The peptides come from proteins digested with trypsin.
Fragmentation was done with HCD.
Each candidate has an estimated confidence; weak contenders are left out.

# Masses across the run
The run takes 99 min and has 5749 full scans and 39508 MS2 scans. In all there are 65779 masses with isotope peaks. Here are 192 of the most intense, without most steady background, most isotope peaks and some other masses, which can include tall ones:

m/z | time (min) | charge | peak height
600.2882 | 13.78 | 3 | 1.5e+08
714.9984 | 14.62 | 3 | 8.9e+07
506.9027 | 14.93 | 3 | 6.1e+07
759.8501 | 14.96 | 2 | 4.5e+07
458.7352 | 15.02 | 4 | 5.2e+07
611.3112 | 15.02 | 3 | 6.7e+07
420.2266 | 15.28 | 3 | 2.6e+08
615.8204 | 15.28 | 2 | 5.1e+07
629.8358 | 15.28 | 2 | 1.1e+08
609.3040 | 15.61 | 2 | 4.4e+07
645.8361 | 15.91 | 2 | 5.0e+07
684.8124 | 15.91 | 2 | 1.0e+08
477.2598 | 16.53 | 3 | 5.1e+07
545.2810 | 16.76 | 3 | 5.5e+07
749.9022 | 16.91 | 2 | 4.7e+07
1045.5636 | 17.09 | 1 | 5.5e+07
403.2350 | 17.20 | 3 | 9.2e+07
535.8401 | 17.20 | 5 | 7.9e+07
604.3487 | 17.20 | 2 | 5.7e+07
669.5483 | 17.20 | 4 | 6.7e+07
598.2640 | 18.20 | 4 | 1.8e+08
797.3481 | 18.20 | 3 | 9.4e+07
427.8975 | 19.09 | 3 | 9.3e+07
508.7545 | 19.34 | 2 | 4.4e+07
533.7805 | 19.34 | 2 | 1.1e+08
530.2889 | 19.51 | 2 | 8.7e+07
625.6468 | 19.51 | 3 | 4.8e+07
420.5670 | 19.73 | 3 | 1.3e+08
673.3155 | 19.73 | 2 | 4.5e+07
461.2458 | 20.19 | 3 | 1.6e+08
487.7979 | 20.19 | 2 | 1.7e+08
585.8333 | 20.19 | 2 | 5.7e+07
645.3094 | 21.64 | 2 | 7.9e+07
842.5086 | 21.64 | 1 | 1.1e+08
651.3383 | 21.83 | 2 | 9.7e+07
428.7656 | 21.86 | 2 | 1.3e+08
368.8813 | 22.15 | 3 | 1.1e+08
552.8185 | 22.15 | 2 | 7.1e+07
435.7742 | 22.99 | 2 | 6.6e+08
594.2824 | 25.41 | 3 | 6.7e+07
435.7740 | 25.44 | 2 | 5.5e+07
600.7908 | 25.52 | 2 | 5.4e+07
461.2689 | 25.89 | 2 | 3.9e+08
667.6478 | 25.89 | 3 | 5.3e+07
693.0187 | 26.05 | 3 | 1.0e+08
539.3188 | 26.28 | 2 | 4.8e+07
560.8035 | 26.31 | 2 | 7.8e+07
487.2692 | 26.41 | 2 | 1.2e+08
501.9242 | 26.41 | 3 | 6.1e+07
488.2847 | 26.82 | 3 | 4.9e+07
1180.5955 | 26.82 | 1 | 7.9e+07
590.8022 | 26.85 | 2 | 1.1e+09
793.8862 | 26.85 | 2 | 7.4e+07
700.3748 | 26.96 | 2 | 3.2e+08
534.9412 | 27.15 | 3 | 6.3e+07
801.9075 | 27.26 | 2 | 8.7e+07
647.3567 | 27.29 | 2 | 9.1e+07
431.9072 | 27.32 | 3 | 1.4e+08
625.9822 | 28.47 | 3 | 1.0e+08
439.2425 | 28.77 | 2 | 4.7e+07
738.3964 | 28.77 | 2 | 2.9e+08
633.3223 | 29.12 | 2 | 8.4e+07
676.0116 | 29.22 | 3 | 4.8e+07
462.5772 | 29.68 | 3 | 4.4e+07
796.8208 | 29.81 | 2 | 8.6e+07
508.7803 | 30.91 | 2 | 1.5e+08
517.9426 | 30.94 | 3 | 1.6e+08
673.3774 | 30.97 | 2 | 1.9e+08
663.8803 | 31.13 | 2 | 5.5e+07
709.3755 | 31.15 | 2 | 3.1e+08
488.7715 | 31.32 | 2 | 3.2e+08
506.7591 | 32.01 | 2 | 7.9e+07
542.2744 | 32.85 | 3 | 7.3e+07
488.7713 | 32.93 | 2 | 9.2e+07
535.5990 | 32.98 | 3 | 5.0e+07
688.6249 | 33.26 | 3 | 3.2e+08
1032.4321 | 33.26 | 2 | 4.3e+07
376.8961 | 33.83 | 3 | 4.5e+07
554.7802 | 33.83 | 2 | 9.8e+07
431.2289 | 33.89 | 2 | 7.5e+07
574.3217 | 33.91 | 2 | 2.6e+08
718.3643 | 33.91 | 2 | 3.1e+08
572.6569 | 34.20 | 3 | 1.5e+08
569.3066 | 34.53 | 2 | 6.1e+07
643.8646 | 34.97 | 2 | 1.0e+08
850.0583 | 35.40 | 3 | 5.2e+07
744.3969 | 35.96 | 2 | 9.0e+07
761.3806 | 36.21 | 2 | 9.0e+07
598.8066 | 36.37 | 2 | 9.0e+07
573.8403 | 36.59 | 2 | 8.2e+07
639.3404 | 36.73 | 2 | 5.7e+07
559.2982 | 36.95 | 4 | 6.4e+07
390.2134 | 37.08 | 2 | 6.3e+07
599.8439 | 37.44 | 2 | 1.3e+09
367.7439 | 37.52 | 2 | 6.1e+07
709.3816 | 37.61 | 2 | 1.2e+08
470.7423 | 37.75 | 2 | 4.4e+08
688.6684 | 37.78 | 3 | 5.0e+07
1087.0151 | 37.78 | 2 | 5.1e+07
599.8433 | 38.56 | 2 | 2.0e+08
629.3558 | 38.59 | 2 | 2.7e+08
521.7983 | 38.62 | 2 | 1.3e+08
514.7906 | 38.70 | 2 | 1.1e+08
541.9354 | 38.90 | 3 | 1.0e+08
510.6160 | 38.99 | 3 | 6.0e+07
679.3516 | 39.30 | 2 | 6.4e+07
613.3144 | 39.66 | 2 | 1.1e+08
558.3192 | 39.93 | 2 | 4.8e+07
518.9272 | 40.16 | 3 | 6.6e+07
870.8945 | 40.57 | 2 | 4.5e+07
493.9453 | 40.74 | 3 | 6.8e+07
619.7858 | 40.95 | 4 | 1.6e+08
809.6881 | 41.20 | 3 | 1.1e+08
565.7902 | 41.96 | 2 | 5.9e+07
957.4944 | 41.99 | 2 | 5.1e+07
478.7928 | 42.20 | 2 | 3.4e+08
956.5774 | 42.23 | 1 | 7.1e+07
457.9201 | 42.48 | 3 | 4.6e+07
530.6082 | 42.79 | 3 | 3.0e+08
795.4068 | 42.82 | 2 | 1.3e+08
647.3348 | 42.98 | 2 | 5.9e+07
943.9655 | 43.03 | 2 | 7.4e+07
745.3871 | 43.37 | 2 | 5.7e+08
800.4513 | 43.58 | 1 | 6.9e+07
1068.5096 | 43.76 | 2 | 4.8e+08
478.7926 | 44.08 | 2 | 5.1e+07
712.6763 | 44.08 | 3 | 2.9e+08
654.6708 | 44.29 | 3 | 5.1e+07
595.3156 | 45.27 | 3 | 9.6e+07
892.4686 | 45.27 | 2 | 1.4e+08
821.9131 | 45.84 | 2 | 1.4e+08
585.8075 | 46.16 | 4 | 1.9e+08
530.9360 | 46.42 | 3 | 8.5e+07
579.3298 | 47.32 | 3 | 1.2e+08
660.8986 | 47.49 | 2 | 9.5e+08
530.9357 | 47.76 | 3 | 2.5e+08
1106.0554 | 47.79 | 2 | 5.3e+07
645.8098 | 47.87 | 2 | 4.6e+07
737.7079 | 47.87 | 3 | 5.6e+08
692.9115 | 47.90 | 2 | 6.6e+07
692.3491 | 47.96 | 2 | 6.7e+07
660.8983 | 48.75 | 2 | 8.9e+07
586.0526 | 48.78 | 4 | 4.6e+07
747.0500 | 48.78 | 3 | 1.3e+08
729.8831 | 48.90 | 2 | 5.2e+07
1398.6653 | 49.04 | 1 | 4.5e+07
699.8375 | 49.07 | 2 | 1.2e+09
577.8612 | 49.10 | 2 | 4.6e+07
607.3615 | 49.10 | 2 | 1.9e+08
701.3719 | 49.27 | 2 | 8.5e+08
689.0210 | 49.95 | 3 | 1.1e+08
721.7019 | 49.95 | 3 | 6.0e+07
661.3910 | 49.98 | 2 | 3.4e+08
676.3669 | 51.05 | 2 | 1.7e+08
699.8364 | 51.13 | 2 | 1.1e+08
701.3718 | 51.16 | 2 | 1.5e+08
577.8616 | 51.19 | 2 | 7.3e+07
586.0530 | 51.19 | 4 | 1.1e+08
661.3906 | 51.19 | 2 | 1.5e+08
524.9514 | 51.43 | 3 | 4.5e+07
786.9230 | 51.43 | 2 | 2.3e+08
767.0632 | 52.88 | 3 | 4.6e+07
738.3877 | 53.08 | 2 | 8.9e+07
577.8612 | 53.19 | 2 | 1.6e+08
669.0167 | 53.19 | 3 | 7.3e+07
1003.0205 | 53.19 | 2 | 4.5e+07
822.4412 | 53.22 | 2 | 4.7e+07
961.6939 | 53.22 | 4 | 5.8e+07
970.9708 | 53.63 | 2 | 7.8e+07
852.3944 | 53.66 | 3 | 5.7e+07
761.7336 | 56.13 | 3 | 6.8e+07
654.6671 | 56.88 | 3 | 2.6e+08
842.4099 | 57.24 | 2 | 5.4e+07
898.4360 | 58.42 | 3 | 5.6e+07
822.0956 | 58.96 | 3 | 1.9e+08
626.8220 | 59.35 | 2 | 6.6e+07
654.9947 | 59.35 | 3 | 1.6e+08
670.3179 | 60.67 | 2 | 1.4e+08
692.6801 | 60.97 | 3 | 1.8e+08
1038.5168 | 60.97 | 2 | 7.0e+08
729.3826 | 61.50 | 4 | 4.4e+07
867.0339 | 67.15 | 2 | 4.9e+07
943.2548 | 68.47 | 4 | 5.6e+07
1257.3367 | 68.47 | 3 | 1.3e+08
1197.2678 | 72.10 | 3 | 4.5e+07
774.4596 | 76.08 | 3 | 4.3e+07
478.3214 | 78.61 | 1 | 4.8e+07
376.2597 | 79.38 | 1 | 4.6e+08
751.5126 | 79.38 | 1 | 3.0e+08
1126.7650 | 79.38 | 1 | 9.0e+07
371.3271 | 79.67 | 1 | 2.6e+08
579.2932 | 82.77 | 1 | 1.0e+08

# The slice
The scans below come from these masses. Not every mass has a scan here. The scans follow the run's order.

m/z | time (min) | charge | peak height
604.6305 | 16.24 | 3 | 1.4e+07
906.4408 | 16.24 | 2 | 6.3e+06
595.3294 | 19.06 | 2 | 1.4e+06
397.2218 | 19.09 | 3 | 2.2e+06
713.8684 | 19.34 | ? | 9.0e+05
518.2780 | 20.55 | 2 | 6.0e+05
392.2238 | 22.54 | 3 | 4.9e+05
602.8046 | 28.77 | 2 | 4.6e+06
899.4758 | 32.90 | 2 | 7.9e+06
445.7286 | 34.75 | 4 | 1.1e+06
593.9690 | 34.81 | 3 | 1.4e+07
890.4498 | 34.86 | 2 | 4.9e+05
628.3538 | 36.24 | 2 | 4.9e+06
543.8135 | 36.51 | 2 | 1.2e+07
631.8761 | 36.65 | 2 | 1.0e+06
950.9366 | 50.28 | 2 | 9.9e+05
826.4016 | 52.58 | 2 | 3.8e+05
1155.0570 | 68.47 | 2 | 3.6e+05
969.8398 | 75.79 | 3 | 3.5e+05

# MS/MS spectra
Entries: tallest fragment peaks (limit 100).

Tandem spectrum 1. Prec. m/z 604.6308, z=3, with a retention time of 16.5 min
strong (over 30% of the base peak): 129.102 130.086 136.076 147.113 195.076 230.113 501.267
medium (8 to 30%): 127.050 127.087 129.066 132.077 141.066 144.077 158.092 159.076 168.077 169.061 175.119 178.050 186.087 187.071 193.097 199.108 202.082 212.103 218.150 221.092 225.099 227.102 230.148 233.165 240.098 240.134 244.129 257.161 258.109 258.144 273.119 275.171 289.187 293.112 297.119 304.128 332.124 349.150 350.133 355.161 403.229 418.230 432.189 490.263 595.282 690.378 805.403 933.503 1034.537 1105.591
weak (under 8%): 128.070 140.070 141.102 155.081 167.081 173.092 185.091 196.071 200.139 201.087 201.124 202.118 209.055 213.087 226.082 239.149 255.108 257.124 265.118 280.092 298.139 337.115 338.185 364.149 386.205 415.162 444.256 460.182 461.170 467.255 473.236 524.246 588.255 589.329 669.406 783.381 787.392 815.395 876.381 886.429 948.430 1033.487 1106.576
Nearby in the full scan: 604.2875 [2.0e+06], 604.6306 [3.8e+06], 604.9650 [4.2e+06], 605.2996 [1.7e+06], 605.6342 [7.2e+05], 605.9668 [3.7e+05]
Suggested sequence: TQQGYEATKDTVSNAAK, secure
Peak assignments: 129.102 (y1-H2O) | 136.076 (imm. Y) | 230.113 (b2) | 147.113 (y1) | 130.086 (y1-NH3) | 218.150 (y2) | 805.403 (y8) | 490.263 (y5) | 212.103 (b2-H2O) | 289.187 (y3) | 1034.537 (y10) | 332.124 (internal-GYE-H2O) | 690.378 (y7) | 933.503 (y9) | 350.133 (internal-GYE) | 273.119 (internal-SNA) | 349.150 (internal-QGY) | 1105.591 (y11) | 403.229 (y4) | 589.329 (y6) | 386.205 (y4-NH3) | 783.381 (y15-NH3++) | 213.087 (b2-NH3) | 202.118 (y4++) | 255.108 (internal-SNA-H2O) | 257.124 (internal-NAA) | 467.255 (y9++) | 200.139 (y2-H2O) | 787.392 (y8-H2O) | 473.236 (y5-NH3) | 201.124 (y2-NH3) | 364.149 (internal-YEA)

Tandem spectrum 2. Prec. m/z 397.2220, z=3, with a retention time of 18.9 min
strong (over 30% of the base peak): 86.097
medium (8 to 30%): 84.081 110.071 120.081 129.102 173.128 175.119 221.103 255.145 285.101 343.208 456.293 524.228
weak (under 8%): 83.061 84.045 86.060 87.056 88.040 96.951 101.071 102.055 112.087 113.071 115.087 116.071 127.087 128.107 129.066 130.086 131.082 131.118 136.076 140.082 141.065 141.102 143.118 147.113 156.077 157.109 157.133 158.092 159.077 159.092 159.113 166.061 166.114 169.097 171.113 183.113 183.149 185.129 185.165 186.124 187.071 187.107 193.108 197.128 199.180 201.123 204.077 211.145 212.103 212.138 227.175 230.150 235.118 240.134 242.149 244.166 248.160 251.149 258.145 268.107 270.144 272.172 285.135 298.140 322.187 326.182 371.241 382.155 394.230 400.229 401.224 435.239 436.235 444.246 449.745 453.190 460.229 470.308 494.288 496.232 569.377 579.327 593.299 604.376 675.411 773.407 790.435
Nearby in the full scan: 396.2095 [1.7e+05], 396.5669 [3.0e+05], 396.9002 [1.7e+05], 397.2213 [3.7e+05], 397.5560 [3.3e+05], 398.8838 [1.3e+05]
Suggested sequence: M(ox)HPAAPLLAPR, secure
Peak assignments: 86.097 (imm. L/I) | 175.119 (y1) | 110.071 (imm. H) | 456.293 (y4) | 524.228 (b5) | 255.145 (y2-NH3) | 285.101 (b2) | 343.208 (y3) | 221.103 (b2-CH4SO) | 272.172 (y2) | 453.190 (b4) | 569.377 (y5) | 183.149 (internal-PL-CO) | 112.087 (imm. R-NH3) | 157.133 (internal-LA-CO) | 158.092 (y1-NH3) | 240.134 (internal-PAA) | 169.097 (internal-PA) | 199.180 (internal-LL-CO) | 496.232 (a5) | 185.129 (internal-LA) | 141.102 (internal-PA-CO) | 460.229 (b5-CH4SO) | 326.182 (y3-NH3) | 211.145 (internal-PL) | 227.175 (internal-LL) | 382.155 (b3) | 235.118 (internal-HP) | 157.109 (y1-H2O)

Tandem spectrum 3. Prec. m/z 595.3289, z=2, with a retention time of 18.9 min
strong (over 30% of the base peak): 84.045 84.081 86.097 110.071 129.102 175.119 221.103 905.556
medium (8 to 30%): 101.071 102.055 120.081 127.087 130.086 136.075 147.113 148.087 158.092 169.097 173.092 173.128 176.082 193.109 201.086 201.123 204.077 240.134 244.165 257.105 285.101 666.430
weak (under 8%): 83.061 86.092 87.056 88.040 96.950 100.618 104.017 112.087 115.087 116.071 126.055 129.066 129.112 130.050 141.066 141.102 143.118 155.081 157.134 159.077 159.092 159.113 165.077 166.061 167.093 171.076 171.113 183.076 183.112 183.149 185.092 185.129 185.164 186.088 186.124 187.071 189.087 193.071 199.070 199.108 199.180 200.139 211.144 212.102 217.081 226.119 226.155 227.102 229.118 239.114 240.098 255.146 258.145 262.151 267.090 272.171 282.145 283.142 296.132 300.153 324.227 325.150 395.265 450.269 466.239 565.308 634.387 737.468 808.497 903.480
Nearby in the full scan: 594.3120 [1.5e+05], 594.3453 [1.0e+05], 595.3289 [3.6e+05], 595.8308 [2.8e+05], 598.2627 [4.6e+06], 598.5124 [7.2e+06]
The same neutral mass as scan 2, in a different charge state and at about the same time. The peaks in common include that scan's b2, y1 and y2.
Suggested sequence: M(ox)HPAAPLLAPR, secure
Peak assignments: 86.097 (imm. L/I) | 905.556 (y9) | 221.103 (b2-CH4SO) | 110.071 (imm. H) | 175.119 (y1) | 285.101 (b2) | 240.134 (internal-PAA) | 666.430 (y6) | 257.105 (a2) | 158.092 (y1-NH3) | 255.146 (y2-NH3) | 272.171 (y2) | 808.497 (y8) | 737.468 (y7) | 112.087 (imm. R-NH3) | 324.227 (internal-PLL) | 395.265 (internal-APLL) | 129.112 (imm. R) | 267.090 (b2-H2O) | 450.269 (internal-PAAPL)

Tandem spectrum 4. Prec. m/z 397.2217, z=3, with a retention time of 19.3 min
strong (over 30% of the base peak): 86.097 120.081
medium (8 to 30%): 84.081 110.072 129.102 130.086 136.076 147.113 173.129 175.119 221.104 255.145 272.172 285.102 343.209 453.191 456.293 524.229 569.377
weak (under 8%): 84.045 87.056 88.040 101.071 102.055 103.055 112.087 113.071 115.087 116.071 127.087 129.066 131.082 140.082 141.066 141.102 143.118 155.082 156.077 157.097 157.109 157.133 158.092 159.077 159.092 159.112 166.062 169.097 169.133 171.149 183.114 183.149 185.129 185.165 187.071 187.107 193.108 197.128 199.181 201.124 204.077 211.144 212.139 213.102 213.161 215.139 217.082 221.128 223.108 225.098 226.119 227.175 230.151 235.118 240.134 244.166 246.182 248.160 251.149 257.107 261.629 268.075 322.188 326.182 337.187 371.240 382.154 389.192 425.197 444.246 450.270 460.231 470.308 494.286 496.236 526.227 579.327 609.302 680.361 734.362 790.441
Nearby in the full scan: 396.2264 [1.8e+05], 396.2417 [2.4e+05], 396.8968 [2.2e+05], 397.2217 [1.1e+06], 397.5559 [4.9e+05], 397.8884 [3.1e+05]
The same neutral mass as scan 3, in a different charge state and at about the same time. Shared peaks include that scan's b2, y1 and y2.
Suggested sequence: M(ox)HPAAPLLAPR, secure
Peak assignments: 86.097 (imm. L/I) | 175.119 (y1) | 456.293 (y4) | 524.229 (b5) | 110.072 (imm. H) | 255.145 (y2-NH3) | 285.102 (b2) | 343.209 (y3) | 221.104 (b2-CH4SO) | 272.172 (y2) | 453.191 (b4) | 569.377 (y5) | 183.149 (internal-PL-CO) | 158.092 (y1-NH3) | 157.133 (internal-LA-CO) | 169.097 (internal-PA) | 112.087 (imm. R-NH3) | 240.134 (internal-PAA) | 496.236 (a5) | 141.102 (internal-PA-CO) | 460.231 (b5-CH4SO) | 211.144 (internal-PL) | 199.181 (internal-LL-CO) | 185.129 (internal-LA) | 326.182 (y3-NH3) | 382.154 (b3) | 425.197 (a4) | 734.362 (b7) | 235.118 (internal-HP) | 257.107 (a2) | 337.187 (internal-PAAP) | 227.175 (internal-LL) | 450.270 (internal-PAAPL) | 157.109 (y1-H2O) | 389.192 (b4-CH4SO)

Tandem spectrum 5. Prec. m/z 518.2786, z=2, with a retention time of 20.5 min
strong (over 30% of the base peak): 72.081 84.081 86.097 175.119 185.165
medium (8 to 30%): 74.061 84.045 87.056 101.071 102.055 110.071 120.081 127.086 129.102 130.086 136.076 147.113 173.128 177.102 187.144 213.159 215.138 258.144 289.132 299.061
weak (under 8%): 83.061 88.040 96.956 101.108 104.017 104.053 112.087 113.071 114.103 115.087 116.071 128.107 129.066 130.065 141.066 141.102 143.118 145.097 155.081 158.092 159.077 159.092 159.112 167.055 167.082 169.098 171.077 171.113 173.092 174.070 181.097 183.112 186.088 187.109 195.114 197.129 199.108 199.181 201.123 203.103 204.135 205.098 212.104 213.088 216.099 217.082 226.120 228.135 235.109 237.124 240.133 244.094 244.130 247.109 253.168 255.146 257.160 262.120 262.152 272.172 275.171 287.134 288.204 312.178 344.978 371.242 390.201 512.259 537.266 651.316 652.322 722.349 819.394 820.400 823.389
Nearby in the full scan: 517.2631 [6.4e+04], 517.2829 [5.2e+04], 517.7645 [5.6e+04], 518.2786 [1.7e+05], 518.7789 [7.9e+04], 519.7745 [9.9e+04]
Suggested sequence: LVTANFDQK, secure
Peak assignments: 86.097 (imm. L/I) | 72.081 (imm. V) | 84.081 (imm. K-NH3) | 185.165 (a2) | 129.102 (y1-H2O) | 120.081 (imm. F) | 84.045 (imm. Q-NH3) | 147.113 (y1) | 101.071 (imm. Q) | 130.086 (y1-NH3) | 74.061 (imm. T) | 213.159 (b2) | 258.144 (y2-NH3) | 87.056 (imm. N) | 88.040 (imm. D) | 257.160 (y2-H2O) | 275.171 (y2) | 823.389 (y7) | 287.134 (internal-TAN) | 390.201 (y3) | 651.316 (y5) | 537.266 (y4) | 101.108 (imm. K) | 722.349 (y6)

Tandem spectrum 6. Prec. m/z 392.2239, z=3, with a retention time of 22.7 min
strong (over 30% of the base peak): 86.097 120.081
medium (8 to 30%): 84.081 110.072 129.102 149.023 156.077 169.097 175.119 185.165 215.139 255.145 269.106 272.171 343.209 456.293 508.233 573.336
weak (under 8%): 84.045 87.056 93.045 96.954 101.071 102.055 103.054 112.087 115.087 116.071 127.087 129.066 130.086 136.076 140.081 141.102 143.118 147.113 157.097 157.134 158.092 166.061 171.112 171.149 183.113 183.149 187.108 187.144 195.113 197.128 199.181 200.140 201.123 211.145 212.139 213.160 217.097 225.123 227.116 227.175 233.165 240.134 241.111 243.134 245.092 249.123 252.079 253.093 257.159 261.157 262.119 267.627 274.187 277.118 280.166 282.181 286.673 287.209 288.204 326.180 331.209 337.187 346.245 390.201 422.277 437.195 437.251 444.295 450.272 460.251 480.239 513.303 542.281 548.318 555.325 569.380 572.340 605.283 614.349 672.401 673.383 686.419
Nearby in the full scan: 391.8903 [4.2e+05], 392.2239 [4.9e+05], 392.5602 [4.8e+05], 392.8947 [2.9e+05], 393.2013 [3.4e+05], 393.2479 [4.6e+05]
Suggested sequence: MHPAAPLLAPR via the M+1 peak, secure
Peak assignments: 86.097 (imm. L/I) | 175.119 (y1) | 110.072 (imm. H) | 269.106 (b2) | 456.293 (y4) | 272.171 (y2) | 508.233 (b5) | 255.145 (y2-NH3) | 343.209 (y3) | 169.097 (internal-PA) | 240.134 (internal-PAA) | 158.092 (y1-NH3) | 141.102 (internal-PA-CO) | 199.181 (internal-LL-CO) | 183.149 (internal-PL-CO) | 437.195 (b4) | 112.087 (imm. R-NH3) | 569.380 (y5) | 211.145 (internal-PL) | 326.180 (y3-NH3) | 480.239 (a5) | 282.181 (internal-APL) | 227.175 (internal-LL) | 605.283 (b6) | 241.111 (a2) | 450.272 (internal-PAAPL) | 337.187 (internal-PAAP)

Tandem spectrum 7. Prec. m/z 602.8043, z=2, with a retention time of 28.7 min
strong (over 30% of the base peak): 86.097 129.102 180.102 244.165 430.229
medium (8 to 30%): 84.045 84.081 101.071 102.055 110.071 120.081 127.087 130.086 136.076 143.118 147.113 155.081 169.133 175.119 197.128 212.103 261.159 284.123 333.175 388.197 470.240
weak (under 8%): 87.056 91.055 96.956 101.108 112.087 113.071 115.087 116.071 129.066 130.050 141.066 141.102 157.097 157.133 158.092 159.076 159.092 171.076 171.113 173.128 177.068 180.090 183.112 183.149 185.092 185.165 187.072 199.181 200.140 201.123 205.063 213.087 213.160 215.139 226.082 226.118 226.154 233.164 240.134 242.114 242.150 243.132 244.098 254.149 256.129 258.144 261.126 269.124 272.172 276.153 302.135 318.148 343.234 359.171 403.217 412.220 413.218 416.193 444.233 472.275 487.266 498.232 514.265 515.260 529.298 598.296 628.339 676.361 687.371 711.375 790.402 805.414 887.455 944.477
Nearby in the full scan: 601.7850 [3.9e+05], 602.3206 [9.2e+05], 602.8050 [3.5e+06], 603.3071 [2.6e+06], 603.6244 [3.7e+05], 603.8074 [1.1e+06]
Suggested sequence: IM(ox)GPNFVPGEK, secure
Peak assignments: 86.097 (imm. L/I) | 430.229 (y4) | 129.102 (y1-H2O) | 84.081 (imm. K-NH3) | 147.113 (y1) | 197.128 (b2-CH4SO) | 84.045 (imm. E-H2O) | 284.123 (internal-PGE) | 130.086 (y1-NH3) | 120.081 (imm. F) | 102.055 (imm. E) | 333.175 (y3) | 258.144 (y2-H2O) | 261.126 (b2) | 359.171 (internal-PNF) | 87.056 (imm. N) | 269.124 (internal-GPN) | 529.298 (y5) | 412.220 (y4-H2O) | 416.193 (internal-GPNF) | 944.477 (y9) | 276.153 (y2) | 254.149 (b3-CH4SO) | 676.361 (y6) | 444.233 (y8++) | 790.402 (y7) | 318.148 (b3) | 711.375 (b7-CH4SO) | 101.108 (imm. K) | 887.455 (y8)

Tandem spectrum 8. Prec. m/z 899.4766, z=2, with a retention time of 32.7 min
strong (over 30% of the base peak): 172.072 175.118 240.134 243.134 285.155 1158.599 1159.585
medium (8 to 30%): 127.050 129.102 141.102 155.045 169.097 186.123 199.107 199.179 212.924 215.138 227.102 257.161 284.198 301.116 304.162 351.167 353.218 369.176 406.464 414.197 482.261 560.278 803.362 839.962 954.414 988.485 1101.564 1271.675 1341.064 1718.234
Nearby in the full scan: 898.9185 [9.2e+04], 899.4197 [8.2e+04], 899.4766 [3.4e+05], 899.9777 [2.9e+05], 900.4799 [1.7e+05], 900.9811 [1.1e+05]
Suggested sequence: GNLELLGLK(cam)NEQQER, favoured
Peak assignments: 172.072 (b2) | 285.155 (b3) | 1158.599 (y9) | 175.118 (y1) | 243.134 (internal-LE) | 1271.675 (y10) | 414.197 (b4) | 803.362 (y6) | 560.278 (y4) | 155.045 (b2-NH3) | 215.138 (internal-LE-CO) | 1101.564 (y8) | 257.161 (a3) | 304.162 (y2) | 988.485 (y7) | 284.198 (internal-LLG)

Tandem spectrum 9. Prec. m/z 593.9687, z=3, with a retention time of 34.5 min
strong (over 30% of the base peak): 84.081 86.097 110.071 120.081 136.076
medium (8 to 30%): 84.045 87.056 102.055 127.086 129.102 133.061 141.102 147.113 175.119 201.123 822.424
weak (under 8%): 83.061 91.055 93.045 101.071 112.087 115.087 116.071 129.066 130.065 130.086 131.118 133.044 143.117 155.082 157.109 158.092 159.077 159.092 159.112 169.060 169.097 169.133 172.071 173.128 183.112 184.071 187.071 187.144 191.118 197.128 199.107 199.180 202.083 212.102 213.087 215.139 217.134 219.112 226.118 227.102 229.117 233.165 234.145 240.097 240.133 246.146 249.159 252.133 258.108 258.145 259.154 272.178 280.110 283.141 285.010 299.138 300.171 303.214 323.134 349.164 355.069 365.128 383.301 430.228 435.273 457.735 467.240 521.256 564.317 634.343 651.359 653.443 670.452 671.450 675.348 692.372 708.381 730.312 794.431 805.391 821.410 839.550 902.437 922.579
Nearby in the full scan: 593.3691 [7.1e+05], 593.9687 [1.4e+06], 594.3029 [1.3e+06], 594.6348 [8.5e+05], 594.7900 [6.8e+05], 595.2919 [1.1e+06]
Suggested sequence: RFYLAGNHEQEFLR, secure
Peak assignments: 86.097 (imm. L/I) | 110.071 (imm. H) | 136.076 (imm. Y) | 120.081 (imm. F) | 175.119 (y1) | 84.045 (imm. E-H2O) | 822.424 (b7) | 102.055 (imm. E) | 87.056 (imm. N) | 692.372 (y5) | 101.071 (imm. Q) | 158.092 (y1-NH3) | 112.087 (imm. R-NH3) | 821.410 (y6) | 794.431 (a7) | 240.097 (internal-EQ-H2O) | 129.066 (internal-AG) | 172.071 (internal-GN) | 805.391 (b7-NH3) | 651.359 (b5) | 435.273 (y3) | 708.381 (b6) | 157.109 (y1-H2O) | 564.317 (y4) | 675.348 (y5-NH3) | 258.108 (internal-EQ) | 467.240 (b3)

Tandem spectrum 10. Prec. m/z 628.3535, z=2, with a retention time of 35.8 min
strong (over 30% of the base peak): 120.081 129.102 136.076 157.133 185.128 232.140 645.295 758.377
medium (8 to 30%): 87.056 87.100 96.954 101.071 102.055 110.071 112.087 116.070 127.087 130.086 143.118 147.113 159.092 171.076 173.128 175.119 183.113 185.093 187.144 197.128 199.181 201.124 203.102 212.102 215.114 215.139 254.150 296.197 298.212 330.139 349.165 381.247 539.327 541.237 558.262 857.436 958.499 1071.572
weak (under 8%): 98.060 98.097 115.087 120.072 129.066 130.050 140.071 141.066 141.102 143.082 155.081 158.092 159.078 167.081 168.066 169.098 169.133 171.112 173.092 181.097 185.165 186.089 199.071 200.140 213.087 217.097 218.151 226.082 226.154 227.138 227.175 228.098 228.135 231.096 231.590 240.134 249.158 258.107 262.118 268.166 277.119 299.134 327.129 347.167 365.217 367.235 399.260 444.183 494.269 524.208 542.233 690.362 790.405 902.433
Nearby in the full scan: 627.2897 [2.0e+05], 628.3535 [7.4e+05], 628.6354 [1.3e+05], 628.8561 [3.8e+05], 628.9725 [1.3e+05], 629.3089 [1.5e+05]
Suggested sequence: AILTVLSPND(cam)R, favoured
Peak assignments: 157.133 (a2) | 185.128 (b2) | 758.377 (y6) | 645.295 (y5) | 558.262 (y4) | 175.119 (y1) | 541.237 (y4-NH3) | 958.499 (y8) | 381.247 (b4-H2O) | 87.056 (imm. N) | 298.212 (b3) | 330.139 (y2-NH3) | 112.087 (imm. R-NH3) | 1071.572 (y9) | 444.183 (y3-NH3) | 158.092 (y1-NH3) | 347.167 (y2) | 399.260 (b4) | 299.134 (internal-SPN)

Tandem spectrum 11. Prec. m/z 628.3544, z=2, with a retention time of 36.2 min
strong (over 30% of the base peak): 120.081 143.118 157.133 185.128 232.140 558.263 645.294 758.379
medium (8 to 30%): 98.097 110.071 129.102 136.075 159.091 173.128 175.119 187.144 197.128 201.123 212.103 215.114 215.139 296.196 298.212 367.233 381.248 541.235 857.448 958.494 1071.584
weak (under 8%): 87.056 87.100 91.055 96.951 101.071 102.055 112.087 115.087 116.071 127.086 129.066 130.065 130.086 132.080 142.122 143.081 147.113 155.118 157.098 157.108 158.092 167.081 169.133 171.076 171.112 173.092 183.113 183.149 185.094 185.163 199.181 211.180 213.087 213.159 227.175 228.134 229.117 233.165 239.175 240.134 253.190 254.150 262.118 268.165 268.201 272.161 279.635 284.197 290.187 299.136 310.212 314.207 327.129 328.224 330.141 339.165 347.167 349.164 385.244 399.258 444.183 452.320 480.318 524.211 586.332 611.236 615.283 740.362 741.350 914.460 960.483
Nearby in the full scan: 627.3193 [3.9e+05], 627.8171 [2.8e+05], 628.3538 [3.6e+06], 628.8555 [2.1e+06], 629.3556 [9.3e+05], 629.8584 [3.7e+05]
Suggested sequence: AILTVLSPND(cam)R, favoured
Peak assignments: 157.133 (a2) | 185.128 (b2) | 758.379 (y6) | 645.294 (y5) | 558.263 (y4) | 541.235 (y4-NH3) | 958.494 (y8) | 381.248 (b4-H2O) | 857.448 (y7) | 197.128 (internal-LT-H2O) | 173.128 (internal-TV-CO) | 215.139 (internal-LT) | 201.123 (internal-TV) | 296.196 (internal-LTV-H2O) | 175.119 (y1) | 298.212 (b3) | 212.103 (internal-PN) | 1071.584 (y9) | 187.144 (internal-LT-CO) | 183.113 (internal-TV-H2O) | 444.183 (y3-NH3) | 87.056 (imm. N) | 399.258 (b4) | 213.159 (internal-VL) | 314.207 (internal-LTV) | 310.212 (internal-ILT-H2O) | 480.318 (b5-H2O) | 185.163 (internal-VL-CO) | 330.141 (y2-NH3) | 199.181 (internal-IL-CO) | 347.167 (y2) | 185.094 (internal-SP) | 158.092 (y1-NH3) | 157.098 (internal-SP-CO) | 741.350 (y6-NH3) | 227.175 (internal-IL) | 112.087 (imm. R-NH3) | 740.362 (y6-H2O) | 167.081 (internal-SP-H2O) | 157.108 (y1-H2O) | 299.136 (internal-SPN) | 328.224 (internal-ILT)

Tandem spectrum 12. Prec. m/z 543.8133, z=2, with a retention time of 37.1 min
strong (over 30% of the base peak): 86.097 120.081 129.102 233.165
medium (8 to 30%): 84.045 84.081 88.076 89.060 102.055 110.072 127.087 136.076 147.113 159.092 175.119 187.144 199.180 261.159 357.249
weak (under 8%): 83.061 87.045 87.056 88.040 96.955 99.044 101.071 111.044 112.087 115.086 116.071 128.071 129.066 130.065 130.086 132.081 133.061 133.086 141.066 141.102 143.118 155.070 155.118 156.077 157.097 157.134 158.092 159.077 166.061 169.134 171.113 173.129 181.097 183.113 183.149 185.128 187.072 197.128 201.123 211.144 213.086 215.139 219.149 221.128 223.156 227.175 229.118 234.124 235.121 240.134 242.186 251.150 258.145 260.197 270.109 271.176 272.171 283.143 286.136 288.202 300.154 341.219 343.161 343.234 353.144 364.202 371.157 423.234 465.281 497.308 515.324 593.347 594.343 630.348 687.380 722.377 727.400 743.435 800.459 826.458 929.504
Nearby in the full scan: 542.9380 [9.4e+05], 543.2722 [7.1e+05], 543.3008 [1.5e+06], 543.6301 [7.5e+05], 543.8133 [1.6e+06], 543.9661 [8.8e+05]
Suggested sequence: IFVPDGTPLK, secure
Peak assignments: 86.097 (imm. L/I) | 120.081 (imm. F) | 129.102 (y1-H2O) | 233.165 (a2) | 261.159 (b2) | 84.081 (imm. K-NH3) | 357.249 (y3) | 147.113 (y1) | 727.400 (y7) | 515.324 (y5) | 130.086 (y1-NH3) | 630.348 (y6) | 371.157 (internal-PDGT) | 260.197 (y2) | 364.202 (y7++) | 270.109 (internal-PDG) | 88.040 (imm. D) | 497.308 (y5-H2O) | 242.186 (y2-H2O) | 826.458 (y8)

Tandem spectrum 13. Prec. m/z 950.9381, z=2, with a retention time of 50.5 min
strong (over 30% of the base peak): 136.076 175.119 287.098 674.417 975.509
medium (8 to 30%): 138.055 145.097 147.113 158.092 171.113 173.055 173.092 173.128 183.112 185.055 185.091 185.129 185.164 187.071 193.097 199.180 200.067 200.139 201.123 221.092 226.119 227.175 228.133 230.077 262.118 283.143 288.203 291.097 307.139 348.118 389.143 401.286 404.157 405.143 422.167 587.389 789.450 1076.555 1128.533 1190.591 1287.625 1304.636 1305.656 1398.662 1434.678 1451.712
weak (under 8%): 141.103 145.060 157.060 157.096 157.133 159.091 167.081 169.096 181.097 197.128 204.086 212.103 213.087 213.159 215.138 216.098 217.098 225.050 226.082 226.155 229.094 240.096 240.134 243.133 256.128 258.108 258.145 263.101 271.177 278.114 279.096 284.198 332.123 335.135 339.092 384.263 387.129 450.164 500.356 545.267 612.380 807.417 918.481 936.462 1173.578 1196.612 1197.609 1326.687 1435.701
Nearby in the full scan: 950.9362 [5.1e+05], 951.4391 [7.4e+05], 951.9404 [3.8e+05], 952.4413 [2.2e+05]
Suggested sequence: DGGGYFNNTGEDSSVLLR, secure
Peak assignments: 136.076 (imm. Y) | 175.119 (y1) | 674.417 (y6) | 975.509 (y9) | 287.098 (b4) | 288.203 (y2) | 1304.636 (y12) | 230.077 (b3) | 1076.555 (y10) | 1190.591 (y11) | 1451.712 (y13) | 401.286 (y3) | 422.167 (a5) | 158.092 (y1-NH3) | 789.450 (y7) | 193.097 (internal-GY-CO) | 262.118 (internal-FN) | 227.175 (internal-LL) | 187.071 (internal-GE) | 1434.678 (y13-NH3) | 173.055 (b2) | 185.164 (internal-VL-CO) | 587.389 (y5) | 1287.625 (y12-NH3) | 221.092 (internal-GY) | 199.180 (internal-LL-CO) | 1173.578 (y11-NH3) | 216.098 (internal-NT) | 271.177 (y2-NH3) | 384.263 (y3-NH3) | 278.114 (internal-GGY) | 918.481 (y8) | 213.159 (internal-VL) | 145.060 (a2) | 500.356 (y4) | 335.135 (internal-GGGY) | 450.164 (b5) | 229.094 (internal-NN)

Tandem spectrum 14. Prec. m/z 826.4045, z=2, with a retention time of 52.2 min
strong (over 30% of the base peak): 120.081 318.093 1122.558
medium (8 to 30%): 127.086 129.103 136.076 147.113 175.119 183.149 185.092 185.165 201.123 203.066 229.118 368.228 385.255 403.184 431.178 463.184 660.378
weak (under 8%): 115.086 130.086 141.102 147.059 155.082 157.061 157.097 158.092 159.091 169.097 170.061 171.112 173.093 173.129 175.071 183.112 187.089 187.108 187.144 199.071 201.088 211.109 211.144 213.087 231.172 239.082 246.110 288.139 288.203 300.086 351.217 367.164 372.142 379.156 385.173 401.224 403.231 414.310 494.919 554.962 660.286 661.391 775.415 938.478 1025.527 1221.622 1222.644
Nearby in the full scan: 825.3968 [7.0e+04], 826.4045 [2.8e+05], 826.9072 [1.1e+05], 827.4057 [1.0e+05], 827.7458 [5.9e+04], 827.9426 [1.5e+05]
Suggested sequence: SDDIVPSYDFQPIR, secure
Peak assignments: 318.093 (b3) | 1122.558 (y9) | 120.081 (imm. F) | 201.123 (internal-DI-CO) | 175.119 (y1) | 203.066 (b2) | 136.076 (imm. Y) | 403.184 (a4) | 660.378 (y5) | 463.184 (internal-PSYD) | 431.178 (b4) | 183.149 (internal-PI-CO) | 185.092 (internal-PS) | 229.118 (internal-DI) | 385.255 (y3) | 368.228 (y3-NH3) | 938.478 (y7) | 158.092 (y1-NH3) | 211.144 (internal-PI) | 157.097 (internal-PS-CO) | 1221.622 (y10) | 775.415 (y6) | 300.086 (b3-H2O) | 288.203 (y2) | 175.071 (a2)

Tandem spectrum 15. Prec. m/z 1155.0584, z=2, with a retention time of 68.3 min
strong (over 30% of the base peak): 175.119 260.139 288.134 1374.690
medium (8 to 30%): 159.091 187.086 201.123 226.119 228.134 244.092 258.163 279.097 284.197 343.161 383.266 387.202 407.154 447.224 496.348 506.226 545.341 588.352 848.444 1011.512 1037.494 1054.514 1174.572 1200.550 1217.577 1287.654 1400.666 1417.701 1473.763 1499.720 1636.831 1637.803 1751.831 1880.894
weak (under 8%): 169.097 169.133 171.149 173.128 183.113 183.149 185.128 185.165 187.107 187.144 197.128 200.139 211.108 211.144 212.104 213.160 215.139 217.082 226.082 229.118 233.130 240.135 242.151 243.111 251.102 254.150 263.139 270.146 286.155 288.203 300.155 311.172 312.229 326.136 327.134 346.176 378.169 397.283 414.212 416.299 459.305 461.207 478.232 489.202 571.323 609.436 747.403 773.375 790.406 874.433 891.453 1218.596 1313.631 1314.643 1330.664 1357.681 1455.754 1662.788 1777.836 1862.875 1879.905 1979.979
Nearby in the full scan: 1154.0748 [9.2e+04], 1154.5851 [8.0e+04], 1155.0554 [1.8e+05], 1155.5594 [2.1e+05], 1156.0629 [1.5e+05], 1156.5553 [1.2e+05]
Suggested sequence: unassigned

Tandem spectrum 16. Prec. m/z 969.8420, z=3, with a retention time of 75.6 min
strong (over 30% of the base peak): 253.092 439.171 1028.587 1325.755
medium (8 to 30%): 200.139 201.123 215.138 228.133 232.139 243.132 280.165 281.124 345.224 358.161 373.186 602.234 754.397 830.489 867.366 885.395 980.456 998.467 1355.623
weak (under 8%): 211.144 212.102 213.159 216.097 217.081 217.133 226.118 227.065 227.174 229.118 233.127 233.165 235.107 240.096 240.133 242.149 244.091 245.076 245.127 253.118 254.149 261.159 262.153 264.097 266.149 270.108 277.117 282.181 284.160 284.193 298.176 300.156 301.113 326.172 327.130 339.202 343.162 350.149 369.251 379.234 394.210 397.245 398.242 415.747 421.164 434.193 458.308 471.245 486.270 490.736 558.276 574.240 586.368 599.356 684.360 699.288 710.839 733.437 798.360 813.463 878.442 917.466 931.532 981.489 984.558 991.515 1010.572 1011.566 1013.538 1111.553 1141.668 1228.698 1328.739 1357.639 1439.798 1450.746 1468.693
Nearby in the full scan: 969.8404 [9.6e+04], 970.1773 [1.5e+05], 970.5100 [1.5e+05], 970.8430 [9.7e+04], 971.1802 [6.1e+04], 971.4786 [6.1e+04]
Suggested sequence: DHWYPVSLIEDLNPSLPTPFQLLGR, secure
Peak assignments: 1028.587 (y9) | 439.171 (b3) | 253.092 (b2) | 1325.755 (y12) | 602.234 (b4) | 830.489 (y7) | 201.123 (internal-SL) | 998.467 (b8) | 373.186 (internal-PFQ) | 228.133 (internal-LN) | 280.165 (internal-PSL-H2O) | 243.132 (internal-IE) | 358.161 (internal-IED) | 215.138 (internal-IE-CO) | 980.456 (b8-H2O) | 1355.623 (b11) | 885.395 (b7) | 232.139 (y2) | 345.224 (y3) | 200.139 (internal-LN-CO) | 212.102 (internal-NP) | 229.118 (internal-DL) | 1439.798 (y13) | 486.270 (internal-PFQL) | 284.160 (internal-PVS) | 227.174 (internal-LI) | 1228.698 (y11) | 397.245 (internal-PVSL) | 798.360 (b6) | 266.149 (internal-PVS-H2O) | 1011.566 (y9-NH3) | 1141.668 (y10) | 1111.553 (b9) | 245.076 (internal-ED) | 217.133 (internal-PF-CO) | 242.149 (internal-QL) | 298.176 (internal-PSL) | 1010.572 (y9-H2O) | 415.747 (y7++) | 490.736 (b8-H2O++) | 931.532 (y8) | 733.437 (y6) | 599.356 (internal-PFQLL) | 211.144 (internal-LP) | 227.065 (internal-ED-H2O) | 586.368 (y5) | 421.164 (b3-H2O) | 458.308 (y4) | 343.162 (internal-DLN) | 217.081 (internal-ED-CO) | 1468.693 (b12) | 245.127 (internal-PF) | 813.463 (y7-NH3) | 434.193 (b7-H2O++) | 574.240 (a4) | 471.245 (internal-LIED) | 699.288 (b5) | 350.149 (b5++)

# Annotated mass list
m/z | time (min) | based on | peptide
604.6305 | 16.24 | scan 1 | TQQGYEATKDTVSNAAK
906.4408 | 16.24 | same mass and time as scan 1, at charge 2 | TQQGYEATKDTVSNAAK
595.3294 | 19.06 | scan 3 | M(ox)HPAAPLLAPR
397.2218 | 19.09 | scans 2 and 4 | M(ox)HPAAPLLAPR
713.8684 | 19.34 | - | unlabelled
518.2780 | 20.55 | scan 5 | LVTANFDQK
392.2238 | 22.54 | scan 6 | MHPAAPLLAPR via the M+1 peak
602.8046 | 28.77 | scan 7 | IM(ox)GPNFVPGEK
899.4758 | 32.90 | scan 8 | GNLELLGLK(cam)NEQQER (uncertain)
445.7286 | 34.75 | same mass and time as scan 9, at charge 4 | RFYLAGNHEQEFLR
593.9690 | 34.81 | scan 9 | RFYLAGNHEQEFLR
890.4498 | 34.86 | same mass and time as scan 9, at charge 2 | RFYLAGNHEQEFLR
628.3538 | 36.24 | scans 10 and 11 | AILTVLSPND(cam)R (uncertain)
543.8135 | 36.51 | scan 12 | IFVPDGTPLK
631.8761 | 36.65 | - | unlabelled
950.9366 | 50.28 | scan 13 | DGGGYFNNTGEDSSVLLR
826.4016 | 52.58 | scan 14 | SDDIVPSYDFQPIR
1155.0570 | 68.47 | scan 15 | unlabelled
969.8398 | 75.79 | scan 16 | DHWYPVSLIEDLNPSLPTPFQLLGR